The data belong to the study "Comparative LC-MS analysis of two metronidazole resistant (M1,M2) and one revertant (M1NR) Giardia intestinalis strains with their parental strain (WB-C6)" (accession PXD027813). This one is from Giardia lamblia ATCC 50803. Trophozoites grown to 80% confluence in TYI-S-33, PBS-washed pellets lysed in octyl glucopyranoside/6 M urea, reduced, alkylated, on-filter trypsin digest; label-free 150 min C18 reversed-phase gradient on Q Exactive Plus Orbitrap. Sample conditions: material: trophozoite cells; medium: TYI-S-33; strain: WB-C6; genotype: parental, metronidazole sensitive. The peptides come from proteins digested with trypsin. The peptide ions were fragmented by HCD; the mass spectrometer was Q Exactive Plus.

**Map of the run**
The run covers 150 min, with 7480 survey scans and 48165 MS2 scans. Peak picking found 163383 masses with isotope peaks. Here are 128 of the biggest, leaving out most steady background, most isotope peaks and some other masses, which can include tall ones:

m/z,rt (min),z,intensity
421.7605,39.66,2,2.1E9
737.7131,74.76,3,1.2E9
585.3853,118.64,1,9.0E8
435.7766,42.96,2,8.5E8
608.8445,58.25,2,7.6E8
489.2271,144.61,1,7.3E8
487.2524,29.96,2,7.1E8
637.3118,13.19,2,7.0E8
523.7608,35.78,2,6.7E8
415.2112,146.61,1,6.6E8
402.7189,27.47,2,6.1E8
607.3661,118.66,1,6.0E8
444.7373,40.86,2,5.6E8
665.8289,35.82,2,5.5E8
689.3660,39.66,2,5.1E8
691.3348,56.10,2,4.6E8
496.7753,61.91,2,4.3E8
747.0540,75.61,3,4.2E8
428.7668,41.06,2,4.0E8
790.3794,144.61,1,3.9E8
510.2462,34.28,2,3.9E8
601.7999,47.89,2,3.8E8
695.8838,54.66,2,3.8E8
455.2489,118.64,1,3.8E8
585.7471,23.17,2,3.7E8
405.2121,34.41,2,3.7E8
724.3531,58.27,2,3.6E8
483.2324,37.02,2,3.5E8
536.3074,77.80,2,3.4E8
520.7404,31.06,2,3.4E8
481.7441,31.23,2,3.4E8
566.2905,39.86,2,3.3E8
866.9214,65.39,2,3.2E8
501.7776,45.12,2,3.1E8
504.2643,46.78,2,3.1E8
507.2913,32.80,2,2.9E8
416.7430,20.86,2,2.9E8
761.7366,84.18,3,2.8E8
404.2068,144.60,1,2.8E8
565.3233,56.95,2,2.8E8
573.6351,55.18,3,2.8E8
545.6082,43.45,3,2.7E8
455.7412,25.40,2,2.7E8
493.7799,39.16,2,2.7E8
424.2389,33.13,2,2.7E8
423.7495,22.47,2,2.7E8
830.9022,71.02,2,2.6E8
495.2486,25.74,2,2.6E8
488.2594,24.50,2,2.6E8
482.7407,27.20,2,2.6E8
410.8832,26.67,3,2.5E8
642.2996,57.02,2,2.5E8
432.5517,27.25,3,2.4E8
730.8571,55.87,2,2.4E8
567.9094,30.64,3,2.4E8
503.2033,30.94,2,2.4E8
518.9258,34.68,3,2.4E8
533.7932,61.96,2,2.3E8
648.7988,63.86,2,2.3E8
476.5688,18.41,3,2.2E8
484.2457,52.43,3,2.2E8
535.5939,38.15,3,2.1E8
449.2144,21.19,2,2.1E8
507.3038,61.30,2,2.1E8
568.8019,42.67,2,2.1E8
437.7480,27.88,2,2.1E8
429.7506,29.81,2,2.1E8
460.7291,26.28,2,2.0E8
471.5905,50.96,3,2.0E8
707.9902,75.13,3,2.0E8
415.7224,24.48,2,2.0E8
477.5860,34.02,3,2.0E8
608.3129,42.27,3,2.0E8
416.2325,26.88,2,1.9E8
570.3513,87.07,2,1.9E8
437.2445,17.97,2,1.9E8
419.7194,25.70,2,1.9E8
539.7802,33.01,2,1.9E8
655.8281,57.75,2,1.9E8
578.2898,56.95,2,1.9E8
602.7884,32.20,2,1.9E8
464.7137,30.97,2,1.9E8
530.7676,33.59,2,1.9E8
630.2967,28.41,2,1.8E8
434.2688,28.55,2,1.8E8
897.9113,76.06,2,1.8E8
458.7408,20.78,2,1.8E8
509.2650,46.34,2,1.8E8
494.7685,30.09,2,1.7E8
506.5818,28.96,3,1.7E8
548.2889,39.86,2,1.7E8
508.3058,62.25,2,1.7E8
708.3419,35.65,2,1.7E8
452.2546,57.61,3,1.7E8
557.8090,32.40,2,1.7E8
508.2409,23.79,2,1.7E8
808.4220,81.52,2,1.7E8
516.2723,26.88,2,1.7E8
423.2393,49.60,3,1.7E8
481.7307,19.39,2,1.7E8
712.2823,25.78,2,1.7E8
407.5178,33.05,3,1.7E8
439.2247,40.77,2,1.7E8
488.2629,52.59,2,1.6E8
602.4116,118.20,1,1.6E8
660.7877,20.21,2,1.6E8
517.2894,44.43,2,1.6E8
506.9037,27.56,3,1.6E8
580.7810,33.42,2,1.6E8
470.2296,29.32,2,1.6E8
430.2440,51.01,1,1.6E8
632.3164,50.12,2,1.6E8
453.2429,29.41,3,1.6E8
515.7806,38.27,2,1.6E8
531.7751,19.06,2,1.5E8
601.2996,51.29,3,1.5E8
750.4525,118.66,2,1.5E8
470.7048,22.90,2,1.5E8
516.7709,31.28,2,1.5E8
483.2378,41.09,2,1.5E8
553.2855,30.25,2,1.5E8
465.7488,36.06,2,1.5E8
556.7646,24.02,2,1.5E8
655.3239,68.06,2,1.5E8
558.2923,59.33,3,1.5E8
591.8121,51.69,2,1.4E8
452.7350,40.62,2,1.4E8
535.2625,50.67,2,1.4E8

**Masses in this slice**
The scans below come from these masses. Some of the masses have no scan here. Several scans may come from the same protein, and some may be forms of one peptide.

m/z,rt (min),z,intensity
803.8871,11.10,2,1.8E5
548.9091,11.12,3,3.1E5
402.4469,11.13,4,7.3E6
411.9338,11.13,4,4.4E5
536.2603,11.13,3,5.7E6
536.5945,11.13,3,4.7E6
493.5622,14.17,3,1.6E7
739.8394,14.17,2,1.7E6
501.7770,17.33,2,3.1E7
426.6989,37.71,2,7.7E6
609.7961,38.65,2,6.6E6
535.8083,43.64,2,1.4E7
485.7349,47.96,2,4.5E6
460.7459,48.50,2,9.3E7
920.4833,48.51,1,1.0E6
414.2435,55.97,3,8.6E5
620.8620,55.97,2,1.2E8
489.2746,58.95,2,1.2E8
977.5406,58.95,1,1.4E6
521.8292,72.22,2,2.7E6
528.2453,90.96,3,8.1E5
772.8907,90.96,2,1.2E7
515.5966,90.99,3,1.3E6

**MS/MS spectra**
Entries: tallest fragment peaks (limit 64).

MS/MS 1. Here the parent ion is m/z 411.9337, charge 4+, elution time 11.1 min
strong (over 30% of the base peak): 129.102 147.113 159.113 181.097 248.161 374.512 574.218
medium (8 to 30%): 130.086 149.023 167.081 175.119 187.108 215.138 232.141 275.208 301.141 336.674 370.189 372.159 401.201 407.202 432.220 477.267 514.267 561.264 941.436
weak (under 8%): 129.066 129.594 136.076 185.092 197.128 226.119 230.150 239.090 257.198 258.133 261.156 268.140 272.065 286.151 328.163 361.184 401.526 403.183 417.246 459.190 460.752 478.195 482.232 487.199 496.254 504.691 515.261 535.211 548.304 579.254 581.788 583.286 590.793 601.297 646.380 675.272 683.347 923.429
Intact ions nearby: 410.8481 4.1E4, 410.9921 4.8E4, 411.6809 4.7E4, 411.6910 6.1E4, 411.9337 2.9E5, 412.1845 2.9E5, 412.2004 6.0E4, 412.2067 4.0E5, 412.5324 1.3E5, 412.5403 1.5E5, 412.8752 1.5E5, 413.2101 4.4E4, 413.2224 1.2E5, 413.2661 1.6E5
Fragment annotation:
* 129.102 = y1-H2O
* 129.594 = y2-NH3++
* 130.086 = y1-NH3
* 147.113 = y1
* 187.108 = y3-NH3++
* 257.198 = y2-H2O
* 268.140 = b2-H2O
* 275.208 = y2
* 286.151 = b2
* 477.267 = y4
* 478.195 = y10-H2O++
* 487.199 = y10++
* 496.254 = b4-H2O
* 504.691 = b10-H2O++
* 514.267 = b4
* 548.304 = y5
* 583.286 = b5-H2O
* 601.297 = b5
Interpretation: ERLDSAGDGSAASDKK + a calcium ion in place of two protons (+37.947 Da) (site open) (fairly confident, 90%)

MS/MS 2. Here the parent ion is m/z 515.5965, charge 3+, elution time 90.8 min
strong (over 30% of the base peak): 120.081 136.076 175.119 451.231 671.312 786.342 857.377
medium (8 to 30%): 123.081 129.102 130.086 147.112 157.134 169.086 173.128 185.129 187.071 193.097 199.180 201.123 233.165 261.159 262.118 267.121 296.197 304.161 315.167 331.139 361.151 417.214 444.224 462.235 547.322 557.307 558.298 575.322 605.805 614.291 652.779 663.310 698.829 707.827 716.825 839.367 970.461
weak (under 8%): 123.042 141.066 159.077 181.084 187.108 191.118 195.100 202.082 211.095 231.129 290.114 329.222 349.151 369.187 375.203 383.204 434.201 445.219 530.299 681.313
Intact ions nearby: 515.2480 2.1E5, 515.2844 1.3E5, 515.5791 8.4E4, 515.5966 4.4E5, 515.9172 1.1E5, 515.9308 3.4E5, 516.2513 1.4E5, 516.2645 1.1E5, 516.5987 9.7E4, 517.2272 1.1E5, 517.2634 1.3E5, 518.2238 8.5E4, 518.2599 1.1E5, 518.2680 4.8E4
Fragment annotation:
* 120.081 = F immonium
* 136.076 = Y immonium
* 157.134 = int(LA-CO)
* 159.077 = int(AD-CO)
* 173.128 = int(SL-CO)
* 175.119 = y1
* 185.129 = int(LA)
* 187.071 = int(AD)
* 201.123 = int(SL)
* 202.082 = int(NS)
* 233.165 = a2
* 261.159 = b2
* 262.118 = int(FN)
* 304.161 = y2
* 315.167 = int(NSL)
* 331.139 = int(FNS-H2O)
* 349.151 = int(FNS)
* 375.203 = b3
* 434.201 = y3-NH3
* 444.224 = b4-H2O
* 451.231 = y3
* 462.235 = b4
* 547.322 = a5
* 557.307 = b5-H2O
* 558.298 = b5-NH3
* 575.322 = b5
* 614.291 = y4
* 671.312 = y5
* 707.827 = y12-NH3++
* 786.342 = y6
* 839.367 = y7-H2O
* 857.377 = y7
* 970.461 = y8
Interpretation: IFNSLLADGYFER (confident, 99%)

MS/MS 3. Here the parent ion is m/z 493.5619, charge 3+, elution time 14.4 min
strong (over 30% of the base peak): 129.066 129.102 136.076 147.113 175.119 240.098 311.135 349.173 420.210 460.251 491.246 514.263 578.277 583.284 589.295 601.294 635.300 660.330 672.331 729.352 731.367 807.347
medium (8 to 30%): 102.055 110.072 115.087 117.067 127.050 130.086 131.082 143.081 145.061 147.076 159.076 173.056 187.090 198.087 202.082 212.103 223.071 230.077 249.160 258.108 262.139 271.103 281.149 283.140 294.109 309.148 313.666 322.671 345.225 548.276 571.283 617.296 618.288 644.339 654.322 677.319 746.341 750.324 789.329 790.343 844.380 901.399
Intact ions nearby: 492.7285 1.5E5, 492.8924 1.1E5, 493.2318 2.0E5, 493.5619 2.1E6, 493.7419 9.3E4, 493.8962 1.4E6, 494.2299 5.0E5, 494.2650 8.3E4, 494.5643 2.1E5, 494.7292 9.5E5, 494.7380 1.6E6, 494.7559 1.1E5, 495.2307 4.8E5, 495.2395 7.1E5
Compared with scan 1, this peptide measures about 166.04 Da lighter. Shared peaks include scan 1's b4, b5 and y1.
Fragment annotation:
* 102.055 = a1
* 115.087 = int(AA-CO)
* 117.067 = int(GS-CO)
* 127.050 = int(GS-H2O)
* 129.066 = int(AG)
* 129.102 = y1-H2O
* 130.086 = y1-NH3
* 131.082 = int(SA-CO)
* 143.081 = int(AA)
* 145.061 = int(GS)
* 147.113 = y1
* 159.076 = int(SA)
* 173.056 = int(GD)
* 230.077 = int(GDG)
* 262.139 = y2
* 309.148 = y7-H2O++
* 349.173 = y3
* 420.210 = y4
* 491.246 = y5
* 514.263 = b4
* 578.277 = y6
* 583.284 = b5-H2O
* 601.294 = b5
* 635.300 = y7
* 644.339 = a6
* 654.322 = b6-H2O
* 672.331 = b6
* 729.352 = b7
* 750.324 = y8
* 807.347 = y9
* 844.380 = b8
* 901.399 = b9
Interpretation: ERLDSAGDGSAASDK (confident, 99%)

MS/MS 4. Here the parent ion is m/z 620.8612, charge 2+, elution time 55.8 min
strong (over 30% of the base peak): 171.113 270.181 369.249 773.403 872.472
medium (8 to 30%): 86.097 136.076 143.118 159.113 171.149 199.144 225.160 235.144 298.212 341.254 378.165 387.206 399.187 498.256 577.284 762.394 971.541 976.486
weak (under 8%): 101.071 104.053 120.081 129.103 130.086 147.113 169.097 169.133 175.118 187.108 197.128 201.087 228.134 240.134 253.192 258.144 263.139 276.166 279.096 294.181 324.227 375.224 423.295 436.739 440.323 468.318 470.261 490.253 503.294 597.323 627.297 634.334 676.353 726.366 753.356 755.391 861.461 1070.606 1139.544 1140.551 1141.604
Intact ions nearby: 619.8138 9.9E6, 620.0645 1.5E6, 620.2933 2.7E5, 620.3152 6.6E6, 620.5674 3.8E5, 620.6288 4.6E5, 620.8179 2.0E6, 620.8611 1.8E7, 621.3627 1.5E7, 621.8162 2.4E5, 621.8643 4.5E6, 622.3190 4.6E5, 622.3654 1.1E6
Fragment annotation:
* 129.103 = y1-H2O
* 130.086 = y1-NH3
* 143.118 = a2
* 147.113 = y1
* 159.113 = int(VS-CO)
* 169.097 = int(VS-H2O)
* 169.133 = int(VP-CO)
* 171.113 = b2
* 171.149 = int(VV-CO)
* 187.108 = int(VS)
* 197.128 = int(VP)
* 199.144 = int(VV)
* 258.144 = y2-H2O
* 270.181 = b3
* 298.212 = int(VVV)
* 341.254 = a4
* 369.249 = b4
* 375.224 = y3
* 387.206 = y7++
* 399.187 = int(PVSD)
* 436.739 = y8++
* 440.323 = a5
* 468.318 = b5
* 490.253 = y4
* 498.256 = int(PVSDV)
* 577.284 = y5
* 627.297 = int(PVSDVE)
* 676.353 = y6
* 755.391 = y7-H2O
* 773.403 = y7
* 872.472 = y8
* 971.541 = y9
* 1070.606 = y10
Interpretation: VAVVVPVSDVEK (confident, 99%)

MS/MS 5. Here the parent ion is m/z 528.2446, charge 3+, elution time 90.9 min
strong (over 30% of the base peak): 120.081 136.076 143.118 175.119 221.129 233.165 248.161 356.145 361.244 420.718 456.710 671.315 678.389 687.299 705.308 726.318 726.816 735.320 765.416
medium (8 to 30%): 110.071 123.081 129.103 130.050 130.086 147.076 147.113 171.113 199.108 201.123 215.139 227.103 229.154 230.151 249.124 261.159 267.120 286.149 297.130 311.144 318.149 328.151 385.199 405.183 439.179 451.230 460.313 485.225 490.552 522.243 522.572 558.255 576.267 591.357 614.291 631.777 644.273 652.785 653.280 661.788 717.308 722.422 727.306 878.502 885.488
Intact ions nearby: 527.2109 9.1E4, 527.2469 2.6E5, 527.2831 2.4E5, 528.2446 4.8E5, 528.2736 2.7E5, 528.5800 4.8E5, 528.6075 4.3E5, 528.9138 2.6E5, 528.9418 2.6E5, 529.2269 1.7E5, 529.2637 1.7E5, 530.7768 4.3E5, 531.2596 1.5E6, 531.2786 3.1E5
Relative to scan 2, the neutral mass is about 37.94 Da heavier. Shared peaks include that scan's b2, y1, y3, y4 and y5.
Fragment annotation:
* 120.081 = F immonium
* 136.076 = Y immonium
* 175.119 = y1
* 233.165 = a2
* 261.159 = b2
* 286.149 = y2-H2O
* 451.230 = y3
* 490.552 = y12+++
* 522.243 = precursor-H2O+++
* 522.572 = precursor-NH3+++
* 614.291 = y4
* 652.785 = y11-H2O++
* 653.280 = y11-NH3++
* 661.788 = y11++
* 671.315 = y5
* 726.318 = y12-H2O++
* 726.816 = y12-NH3++
* 735.320 = y12++
Interpretation: IFNSLLADGYFER with a calcium ion in place of two protons (+37.947 Da); the site is not settled (fairly confident, 90%)

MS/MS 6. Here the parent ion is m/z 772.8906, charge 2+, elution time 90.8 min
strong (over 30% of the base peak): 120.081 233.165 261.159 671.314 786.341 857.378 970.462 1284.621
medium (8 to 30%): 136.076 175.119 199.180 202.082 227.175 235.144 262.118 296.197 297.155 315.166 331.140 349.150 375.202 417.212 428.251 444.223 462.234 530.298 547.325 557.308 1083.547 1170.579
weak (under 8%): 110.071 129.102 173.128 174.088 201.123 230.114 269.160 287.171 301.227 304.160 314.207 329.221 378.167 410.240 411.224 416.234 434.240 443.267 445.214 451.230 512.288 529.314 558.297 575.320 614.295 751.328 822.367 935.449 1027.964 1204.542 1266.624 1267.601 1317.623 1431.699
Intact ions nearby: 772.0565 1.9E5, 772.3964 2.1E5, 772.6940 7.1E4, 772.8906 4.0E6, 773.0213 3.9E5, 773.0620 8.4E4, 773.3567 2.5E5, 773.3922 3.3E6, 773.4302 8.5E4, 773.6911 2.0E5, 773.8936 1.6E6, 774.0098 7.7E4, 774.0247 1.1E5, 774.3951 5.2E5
Same neutral mass as scan 2, in a different charge state and at about the same time. Shared peaks include scan 2's y1, y2, y3, y4, y5, y6, y7 and y8.
Fragment annotation:
* 120.081 = F immonium
* 136.076 = Y immonium
* 173.128 = int(SL-CO)
* 174.088 = int(NS-CO)
* 175.119 = y1
* 199.180 = int(LL-CO)
* 201.123 = int(SL)
* 202.082 = int(NS)
* 227.175 = int(LL)
* 233.165 = a2
* 261.159 = b2
* 262.118 = int(FN)
* 296.197 = int(SLL-H2O)
* 297.155 = int(NSL-H2O)
* 304.160 = y2
* 314.207 = int(SLL)
* 315.166 = int(NSL)
* 331.140 = int(FNS-H2O)
* 349.150 = int(FNS)
* 375.202 = b3
* 428.251 = int(NSLL)
* 434.240 = a4
* 444.223 = b4-H2O
* 451.230 = y3
* 462.234 = b4
* 547.325 = a5
* 557.308 = b5-H2O
* 558.297 = b5-NH3
* 575.320 = b5
* 614.295 = y4
* 671.314 = y5
* 786.341 = y6
* 857.378 = y7
* 970.462 = y8
* 1083.547 = y9
* 1170.579 = y10
* 1267.601 = y11-NH3
* 1284.621 = y11
* 1431.699 = y12
Interpretation: IFNSLLADGYFER (confident, 99%)

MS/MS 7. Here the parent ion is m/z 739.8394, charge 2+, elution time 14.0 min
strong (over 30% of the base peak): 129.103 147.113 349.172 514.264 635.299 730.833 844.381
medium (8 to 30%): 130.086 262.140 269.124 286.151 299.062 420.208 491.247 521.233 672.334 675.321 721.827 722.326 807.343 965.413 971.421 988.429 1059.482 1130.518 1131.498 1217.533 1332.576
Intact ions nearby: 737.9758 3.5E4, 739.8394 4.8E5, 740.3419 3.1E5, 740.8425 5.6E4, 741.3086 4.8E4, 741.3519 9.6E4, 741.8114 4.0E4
Same neutral mass as scan 3, at another charge and at about the same time. The peaks in common include scan 3's b8, y1, y2, y3, y4, y5, y7 and y9.
Fragment annotation:
* 129.103 = y1-H2O
* 130.086 = y1-NH3
* 147.113 = y1
* 262.140 = y2
* 269.124 = b2-NH3
* 286.151 = b2
* 349.172 = y3
* 420.208 = y4
* 491.247 = y5
* 514.264 = b4
* 521.233 = b11-H2O++
* 635.299 = y7
* 672.334 = b6
* 675.321 = y14++
* 730.833 = precursor-H2O++
* 807.343 = y9
* 844.381 = b8
* 965.413 = y11
* 971.421 = b10-NH3
* 988.429 = b10
* 1059.482 = b11
* 1130.518 = b12
* 1217.533 = b13
* 1332.576 = b14
Interpretation: ERLDSAGDGSAASDK (confident, 99%)

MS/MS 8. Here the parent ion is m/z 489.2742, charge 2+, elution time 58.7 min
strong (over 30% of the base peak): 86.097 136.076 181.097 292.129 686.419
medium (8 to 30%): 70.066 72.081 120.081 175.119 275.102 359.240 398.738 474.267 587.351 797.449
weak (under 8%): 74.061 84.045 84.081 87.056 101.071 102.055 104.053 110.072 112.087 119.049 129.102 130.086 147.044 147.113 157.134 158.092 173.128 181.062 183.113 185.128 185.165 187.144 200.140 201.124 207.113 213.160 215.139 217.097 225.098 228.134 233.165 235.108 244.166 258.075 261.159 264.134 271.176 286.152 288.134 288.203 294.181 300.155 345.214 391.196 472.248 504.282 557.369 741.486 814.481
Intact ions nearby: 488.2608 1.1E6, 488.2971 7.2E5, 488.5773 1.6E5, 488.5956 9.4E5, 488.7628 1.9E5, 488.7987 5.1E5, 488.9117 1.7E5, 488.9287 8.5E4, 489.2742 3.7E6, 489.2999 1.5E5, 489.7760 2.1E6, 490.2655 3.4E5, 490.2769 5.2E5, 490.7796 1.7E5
Fragment annotation:
* 72.081 = V immonium
* 84.045 = Q-NH3 immonium
* 86.097 = L/I immonium
* 101.071 = Q immonium
* 112.087 = R-NH3 immonium
* 136.076 = Y immonium
* 157.134 = int(AI-CO)
* 158.092 = y1-NH3
* 175.119 = y1
* 185.128 = int(AI)
* 185.165 = int(VL-CO)
* 200.140 = int(QV-CO)
* 213.160 = int(VL)
* 228.134 = int(QV)
* 264.134 = a2
* 271.176 = y2-NH3
* 275.102 = b2-NH3
* 288.203 = y2
* 292.129 = b2
* 294.181 = y5++
* 300.155 = int(LDA)
* 359.240 = y3
* 391.196 = b3
* 398.738 = y7-H2O++
* 474.267 = y4
* 504.282 = b4
* 587.351 = y5
* 686.419 = y6
* 797.449 = y7-NH3
* 814.481 = y7
Interpretation: YQVLDAIR (confident, 99%)

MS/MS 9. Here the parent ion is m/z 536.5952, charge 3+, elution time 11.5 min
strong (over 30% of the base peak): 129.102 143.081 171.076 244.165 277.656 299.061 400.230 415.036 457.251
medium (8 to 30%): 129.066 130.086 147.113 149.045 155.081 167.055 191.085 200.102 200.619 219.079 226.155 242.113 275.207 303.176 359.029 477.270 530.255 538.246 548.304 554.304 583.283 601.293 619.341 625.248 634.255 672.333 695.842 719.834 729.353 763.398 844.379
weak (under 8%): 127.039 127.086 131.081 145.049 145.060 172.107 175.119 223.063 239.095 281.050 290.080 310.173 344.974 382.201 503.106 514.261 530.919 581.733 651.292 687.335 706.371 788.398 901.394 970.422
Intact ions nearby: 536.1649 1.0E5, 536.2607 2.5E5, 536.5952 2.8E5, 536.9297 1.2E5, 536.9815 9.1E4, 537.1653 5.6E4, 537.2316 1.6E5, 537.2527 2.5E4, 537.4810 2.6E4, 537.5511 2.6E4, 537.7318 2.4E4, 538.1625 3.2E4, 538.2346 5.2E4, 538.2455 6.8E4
Fragment annotation:
* 129.102 = y1-H2O
* 130.086 = y1-NH3
* 147.113 = y1
* 275.207 = y2
* 310.173 = y6++
* 382.201 = y8++
* 477.270 = y4
* 514.261 = b4
* 530.255 = precursor-H2O+++
* 548.304 = y5
* 583.283 = b5-H2O
* 601.293 = b5
* 619.341 = y6
* 672.333 = b6
* 706.371 = y7
* 729.353 = b7
* 763.398 = y8
* 844.379 = b8
* 901.394 = b9
* 970.422 = b10-H2O
Interpretation: ERLDSAGDGSAASDKK isolated at M+1 (confident, 99%)

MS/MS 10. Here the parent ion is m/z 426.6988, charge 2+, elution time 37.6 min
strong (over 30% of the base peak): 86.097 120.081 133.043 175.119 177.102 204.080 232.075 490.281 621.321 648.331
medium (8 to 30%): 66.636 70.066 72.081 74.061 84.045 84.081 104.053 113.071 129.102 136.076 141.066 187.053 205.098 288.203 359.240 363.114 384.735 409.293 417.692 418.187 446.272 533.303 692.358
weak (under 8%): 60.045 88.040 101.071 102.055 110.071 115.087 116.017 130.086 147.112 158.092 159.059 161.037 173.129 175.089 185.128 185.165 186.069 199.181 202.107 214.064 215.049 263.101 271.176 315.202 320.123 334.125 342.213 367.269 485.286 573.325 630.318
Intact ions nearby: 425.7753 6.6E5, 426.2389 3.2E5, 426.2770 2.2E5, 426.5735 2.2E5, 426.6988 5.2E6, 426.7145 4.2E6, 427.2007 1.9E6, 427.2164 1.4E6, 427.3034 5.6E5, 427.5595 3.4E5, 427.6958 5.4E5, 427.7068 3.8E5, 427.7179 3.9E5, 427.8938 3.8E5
Fragment annotation:
* 86.097 = L/I immonium
* 104.053 = M immonium
* 133.043 = a1
* 158.092 = y1-NH3
* 175.119 = y1
* 185.128 = int(AI)
* 204.080 = a2
* 214.064 = b2-H2O
* 232.075 = b2
* 271.176 = y2-NH3
* 288.203 = y2
* 334.125 = int(AMM)
* 342.213 = y3-NH3
* 359.240 = y3
* 363.114 = b3
* 417.692 = precursor-H2O++
* 418.187 = precursor-NH3++
* 490.281 = y4
* 621.321 = y5
* 692.358 = y6
Interpretation: C(+57.02)AMMAIR (confident, 99%)

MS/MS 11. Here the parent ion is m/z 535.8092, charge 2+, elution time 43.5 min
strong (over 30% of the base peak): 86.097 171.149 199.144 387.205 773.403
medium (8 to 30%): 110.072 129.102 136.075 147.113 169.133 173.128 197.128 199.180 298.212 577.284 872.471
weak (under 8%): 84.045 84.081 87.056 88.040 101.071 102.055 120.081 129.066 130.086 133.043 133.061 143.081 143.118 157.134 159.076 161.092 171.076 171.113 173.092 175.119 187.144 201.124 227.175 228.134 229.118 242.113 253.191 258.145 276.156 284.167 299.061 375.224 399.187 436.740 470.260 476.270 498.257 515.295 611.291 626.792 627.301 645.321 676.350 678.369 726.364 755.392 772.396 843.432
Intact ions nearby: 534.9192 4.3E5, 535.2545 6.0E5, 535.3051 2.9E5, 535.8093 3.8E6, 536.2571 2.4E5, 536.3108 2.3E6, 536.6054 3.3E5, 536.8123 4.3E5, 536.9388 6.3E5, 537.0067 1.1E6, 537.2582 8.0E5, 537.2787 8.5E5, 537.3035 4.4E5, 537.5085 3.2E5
Relative to scan 4, this peptide measures about 170.10 Da lighter. Recurring here: scan 4's y1, y3, y5, y6, y7, y7++, y8 and y8++. Shifted by that mass: that scan's b4 to 199.144 (b2 here), b5 to 298.212 (b3 here).
Fragment annotation:
* 84.045 = E-H2O immonium
* 84.081 = K-NH3 immonium
* 88.040 = D immonium
* 102.055 = E immonium
* 129.102 = y1-H2O
* 130.086 = y1-NH3
* 147.113 = y1
* 169.133 = int(VP-CO)
* 171.149 = a2
* 197.128 = int(VP)
* 199.144 = b2
* 201.124 = int(VE-CO)
* 229.118 = int(VE)
* 258.145 = y2-H2O
* 276.156 = y2
* 298.212 = b3
* 375.224 = y3
* 387.205 = y7++
* 399.187 = int(PVSD)
* 436.740 = y8++
* 498.257 = int(PVSDV)
* 577.284 = y5
* 627.301 = int(PVSDVE)
* 676.350 = y6
* 755.392 = y7-H2O
* 773.403 = y7
* 872.471 = y8
Interpretation: VVVPVSDVEK (confident, 99%)

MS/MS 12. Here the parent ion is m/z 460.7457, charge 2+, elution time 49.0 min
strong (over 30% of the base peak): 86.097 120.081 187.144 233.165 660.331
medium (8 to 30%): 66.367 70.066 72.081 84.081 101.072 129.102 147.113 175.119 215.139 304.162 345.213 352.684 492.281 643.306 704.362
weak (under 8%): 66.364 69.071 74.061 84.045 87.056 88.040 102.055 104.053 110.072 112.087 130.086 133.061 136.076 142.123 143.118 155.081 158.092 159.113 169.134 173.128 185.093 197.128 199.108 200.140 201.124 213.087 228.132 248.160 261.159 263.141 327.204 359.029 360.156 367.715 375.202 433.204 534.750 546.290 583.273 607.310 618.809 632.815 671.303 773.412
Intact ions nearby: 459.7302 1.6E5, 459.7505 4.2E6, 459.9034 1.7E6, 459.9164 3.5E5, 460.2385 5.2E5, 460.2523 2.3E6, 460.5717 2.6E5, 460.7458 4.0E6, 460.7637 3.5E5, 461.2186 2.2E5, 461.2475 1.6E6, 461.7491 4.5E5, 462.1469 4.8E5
Fragment annotation:
* 84.045 = E-H2O immonium
* 86.097 = L/I immonium
* 87.056 = N immonium
* 102.055 = E immonium
* 112.087 = R-NH3 immonium
* 120.081 = F immonium
* 158.092 = y1-NH3
* 175.119 = y1
* 200.140 = int(IN-CO)
* 228.132 = int(IN)
* 233.165 = a2
* 261.159 = b2
* 304.162 = y2
* 375.202 = b3
* 433.204 = y3
* 546.290 = y4
* 643.306 = y5-NH3
* 660.331 = y5
* 773.412 = y6
Interpretation: FINLEER (confident, 99%)

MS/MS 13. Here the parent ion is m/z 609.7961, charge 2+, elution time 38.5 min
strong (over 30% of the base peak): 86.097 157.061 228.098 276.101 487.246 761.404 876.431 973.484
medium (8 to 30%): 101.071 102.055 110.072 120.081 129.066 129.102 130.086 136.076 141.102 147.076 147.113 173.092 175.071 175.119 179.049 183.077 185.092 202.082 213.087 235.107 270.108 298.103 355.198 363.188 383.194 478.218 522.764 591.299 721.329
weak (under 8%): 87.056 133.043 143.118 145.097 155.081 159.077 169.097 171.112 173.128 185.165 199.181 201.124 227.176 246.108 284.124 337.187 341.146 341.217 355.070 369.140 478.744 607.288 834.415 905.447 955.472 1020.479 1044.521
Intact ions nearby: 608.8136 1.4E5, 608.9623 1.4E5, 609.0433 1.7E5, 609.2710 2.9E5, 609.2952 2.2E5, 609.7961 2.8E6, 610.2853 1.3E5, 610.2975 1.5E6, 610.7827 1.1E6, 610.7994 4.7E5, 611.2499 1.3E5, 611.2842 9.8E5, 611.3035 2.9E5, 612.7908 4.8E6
Fragment annotation:
* 86.097 = L/I immonium
* 102.055 = E immonium
* 129.102 = y1-H2O
* 130.086 = y1-NH3
* 141.102 = int(AP-CO)
* 143.118 = int(GI-CO)
* 147.076 = a2
* 147.113 = y1
* 157.061 = b2-H2O
* 159.077 = int(SA)
* 169.097 = int(AP)
* 171.112 = int(GI)
* 175.071 = b2
* 185.092 = int(PD-CO)
* 199.181 = int(II-CO)
* 213.087 = int(PD)
* 227.176 = int(II)
* 228.098 = b3-H2O
* 246.108 = b3
* 270.108 = int(PDG)
* 284.124 = int(APD)
* 341.146 = int(APDG)
* 363.188 = y3
* 383.194 = int(PDGI)
* 478.218 = y4
* 487.246 = y9++
* 522.764 = y10++
* 591.299 = y5
* 761.404 = y7
* 876.431 = y8
* 955.472 = y9-H2O
* 973.484 = y9
* 1044.521 = y10
Interpretation: SSAPDGIIDSEK (confident, 99%)

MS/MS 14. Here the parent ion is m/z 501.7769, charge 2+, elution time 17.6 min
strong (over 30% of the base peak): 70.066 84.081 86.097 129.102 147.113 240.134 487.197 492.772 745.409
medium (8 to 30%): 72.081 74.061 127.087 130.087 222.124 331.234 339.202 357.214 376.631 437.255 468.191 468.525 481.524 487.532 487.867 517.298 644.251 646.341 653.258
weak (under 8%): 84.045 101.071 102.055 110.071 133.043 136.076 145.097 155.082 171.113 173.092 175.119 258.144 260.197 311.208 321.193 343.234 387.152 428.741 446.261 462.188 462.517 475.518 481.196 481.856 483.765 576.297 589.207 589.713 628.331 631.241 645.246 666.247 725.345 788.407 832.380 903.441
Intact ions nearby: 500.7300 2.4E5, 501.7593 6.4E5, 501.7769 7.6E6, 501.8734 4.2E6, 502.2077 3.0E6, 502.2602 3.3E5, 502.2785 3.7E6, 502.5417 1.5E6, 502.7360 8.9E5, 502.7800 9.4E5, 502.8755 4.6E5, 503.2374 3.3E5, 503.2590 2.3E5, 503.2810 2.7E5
Fragment annotation:
* 72.081 = V immonium
* 84.045 = E-H2O immonium
* 84.081 = K-NH3 immonium
* 86.097 = L/I immonium
* 102.055 = a1
* 129.102 = y1-H2O
* 130.087 = y1-NH3
* 147.113 = y1
* 240.134 = b2-H2O
* 258.144 = b2
* 260.197 = y2
* 331.234 = y3
* 339.202 = b3-H2O
* 357.214 = b3
* 387.152 = int(EADA)
* 428.741 = y8-NH3++
* 437.255 = y8++
* 446.261 = y4
* 492.772 = precursor-H2O++
* 517.298 = y5
* 628.331 = y6-H2O
* 646.341 = y6
* 725.345 = b7-H2O
* 745.409 = y7
Interpretation: EKVEADALK (confident, 99%)

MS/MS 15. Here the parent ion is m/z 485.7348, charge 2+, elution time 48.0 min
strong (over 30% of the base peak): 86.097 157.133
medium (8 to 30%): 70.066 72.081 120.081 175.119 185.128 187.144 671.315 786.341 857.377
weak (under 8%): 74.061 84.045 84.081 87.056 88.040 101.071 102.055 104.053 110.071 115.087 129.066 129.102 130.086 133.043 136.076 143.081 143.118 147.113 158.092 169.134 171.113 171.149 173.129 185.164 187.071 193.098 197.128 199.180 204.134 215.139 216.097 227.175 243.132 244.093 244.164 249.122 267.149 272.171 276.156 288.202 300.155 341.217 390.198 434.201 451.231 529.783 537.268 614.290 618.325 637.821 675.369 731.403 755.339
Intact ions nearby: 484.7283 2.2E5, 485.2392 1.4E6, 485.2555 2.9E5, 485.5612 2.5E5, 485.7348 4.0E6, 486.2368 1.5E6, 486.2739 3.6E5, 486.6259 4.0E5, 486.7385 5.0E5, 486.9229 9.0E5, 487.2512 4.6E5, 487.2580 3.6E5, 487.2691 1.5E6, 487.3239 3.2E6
Against scan 6, this peptide measures about 574.31 Da lighter. The peaks in common include that scan's y1, y3, y4, y5, y6 and y7.
Fragment annotation:
* 84.045 = E-H2O immonium
* 86.097 = L/I immonium
* 88.040 = D immonium
* 102.055 = E immonium
* 120.081 = F immonium
* 136.076 = Y immonium
* 157.133 = a2
* 158.092 = y1-NH3
* 175.119 = y1
* 185.128 = b2
* 187.071 = int(AD)
* 244.093 = int(ADG)
* 300.155 = b3
* 434.201 = y3-NH3
* 451.231 = y3
* 614.290 = y4
* 671.315 = y5
* 786.341 = y6
* 857.377 = y7
Interpretation: LADGYFER (confident, 99%)

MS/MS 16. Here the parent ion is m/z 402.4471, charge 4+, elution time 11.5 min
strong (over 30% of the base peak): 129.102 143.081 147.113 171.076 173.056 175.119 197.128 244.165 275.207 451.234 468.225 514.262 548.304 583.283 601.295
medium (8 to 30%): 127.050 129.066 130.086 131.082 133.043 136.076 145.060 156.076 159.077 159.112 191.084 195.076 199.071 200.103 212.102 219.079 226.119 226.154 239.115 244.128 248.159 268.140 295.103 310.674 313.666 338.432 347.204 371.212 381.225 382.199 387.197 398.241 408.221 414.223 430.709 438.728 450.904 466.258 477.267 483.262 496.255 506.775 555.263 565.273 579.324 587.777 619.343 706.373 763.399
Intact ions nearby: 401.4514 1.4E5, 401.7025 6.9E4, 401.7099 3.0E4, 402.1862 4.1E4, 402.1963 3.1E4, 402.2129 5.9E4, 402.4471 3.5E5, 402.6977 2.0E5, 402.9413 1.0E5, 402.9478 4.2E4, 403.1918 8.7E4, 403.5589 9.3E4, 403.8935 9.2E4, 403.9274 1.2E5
Relative to scan 1, the neutral mass is about 37.95 Da lighter. Recurring here: scan 1's b4, b5, y1, y2, y4 and y5. Shifted by that mass, divided by the ion's charge: that scan's y10++ to 468.225.
Fragment annotation:
* 129.102 = y1-H2O
* 130.086 = y1-NH3
* 147.113 = y1
* 268.140 = b2-H2O
* 275.207 = y2
* 381.225 = b3-H2O
* 382.199 = y8++
* 430.709 = y9-H2O++
* 468.225 = y10++
* 477.267 = y4
* 496.255 = b4-H2O
* 514.262 = b4
* 548.304 = y5
* 583.283 = b5-H2O
* 601.295 = b5
* 619.343 = y6
* 706.373 = y7
* 763.399 = y8
Interpretation: ERLDSAGDGSAASDKK (confident, 99%)

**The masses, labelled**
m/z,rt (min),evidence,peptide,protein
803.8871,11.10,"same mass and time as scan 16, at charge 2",ERLDSAGDGSAASDKK,Uncharacterized protein (A8BHN6)
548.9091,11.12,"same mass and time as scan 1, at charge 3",ERLDSAGDGSAASDKK + a calcium ion in place of two protons (+37.947 Da) (site open),Uncharacterized protein (A8BHN6)
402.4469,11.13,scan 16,ERLDSAGDGSAASDKK,Uncharacterized protein (A8BHN6)
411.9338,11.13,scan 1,"ERLDSAGDGSAASDKK plus a calcium ion in place of two protons (+37.947 Da), site not determined",Uncharacterized protein (A8BHN6)
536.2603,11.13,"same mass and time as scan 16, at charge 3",ERLDSAGDGSAASDKK,Uncharacterized protein (A8BHN6)
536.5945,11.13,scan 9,ERLDSAGDGSAASDKK isolated at M+1,Uncharacterized protein (A8BHN6)
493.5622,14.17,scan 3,ERLDSAGDGSAASDK,Uncharacterized protein (A8BHN6)
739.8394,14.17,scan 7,ERLDSAGDGSAASDK,Uncharacterized protein (A8BHN6)
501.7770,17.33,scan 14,EKVEADALK,Uncharacterized protein (A8BHN6)
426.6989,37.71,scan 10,C(+57.02)AMMAIR,Uncharacterized protein (A8BHN6)
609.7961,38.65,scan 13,SSAPDGIIDSEK,Uncharacterized protein (A8BHN6)
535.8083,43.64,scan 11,VVVPVSDVEK,Uncharacterized protein (A8BHN6)
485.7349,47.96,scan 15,LADGYFER,Uncharacterized protein (A8BHN6)
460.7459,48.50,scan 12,FINLEER,Uncharacterized protein (A8BHN6)
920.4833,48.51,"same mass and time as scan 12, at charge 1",FINLEER,Uncharacterized protein (A8BHN6)
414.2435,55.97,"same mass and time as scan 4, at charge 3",VAVVVPVSDVEK,Uncharacterized protein (A8BHN6)
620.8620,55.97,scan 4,VAVVVPVSDVEK,Uncharacterized protein (A8BHN6)
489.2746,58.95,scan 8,YQVLDAIR,Uncharacterized protein (A8BHN6)
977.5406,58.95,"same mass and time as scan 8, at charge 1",YQVLDAIR,Uncharacterized protein (A8BHN6)
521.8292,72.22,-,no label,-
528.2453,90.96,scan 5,"IFNSLLADGYFER and a calcium ion in place of two protons (+37.947 Da), position not fixed by the fragments",Uncharacterized protein (A8BHN6)
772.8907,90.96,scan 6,IFNSLLADGYFER,Uncharacterized protein (A8BHN6)
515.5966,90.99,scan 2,IFNSLLADGYFER,Uncharacterized protein (A8BHN6)

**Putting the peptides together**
- Scans 1, 2, 3, 4, 5, 6, 7, 8, 9, 10, 11, 12, 13, 14, 15 and 16: 11 peptides of Uncharacterized protein (GL50803_0021628, A8BHN6). These scans cover residues 108-119, 145-161, 172-178, 191-215, 221-227 and 236-251 of its 383 residues.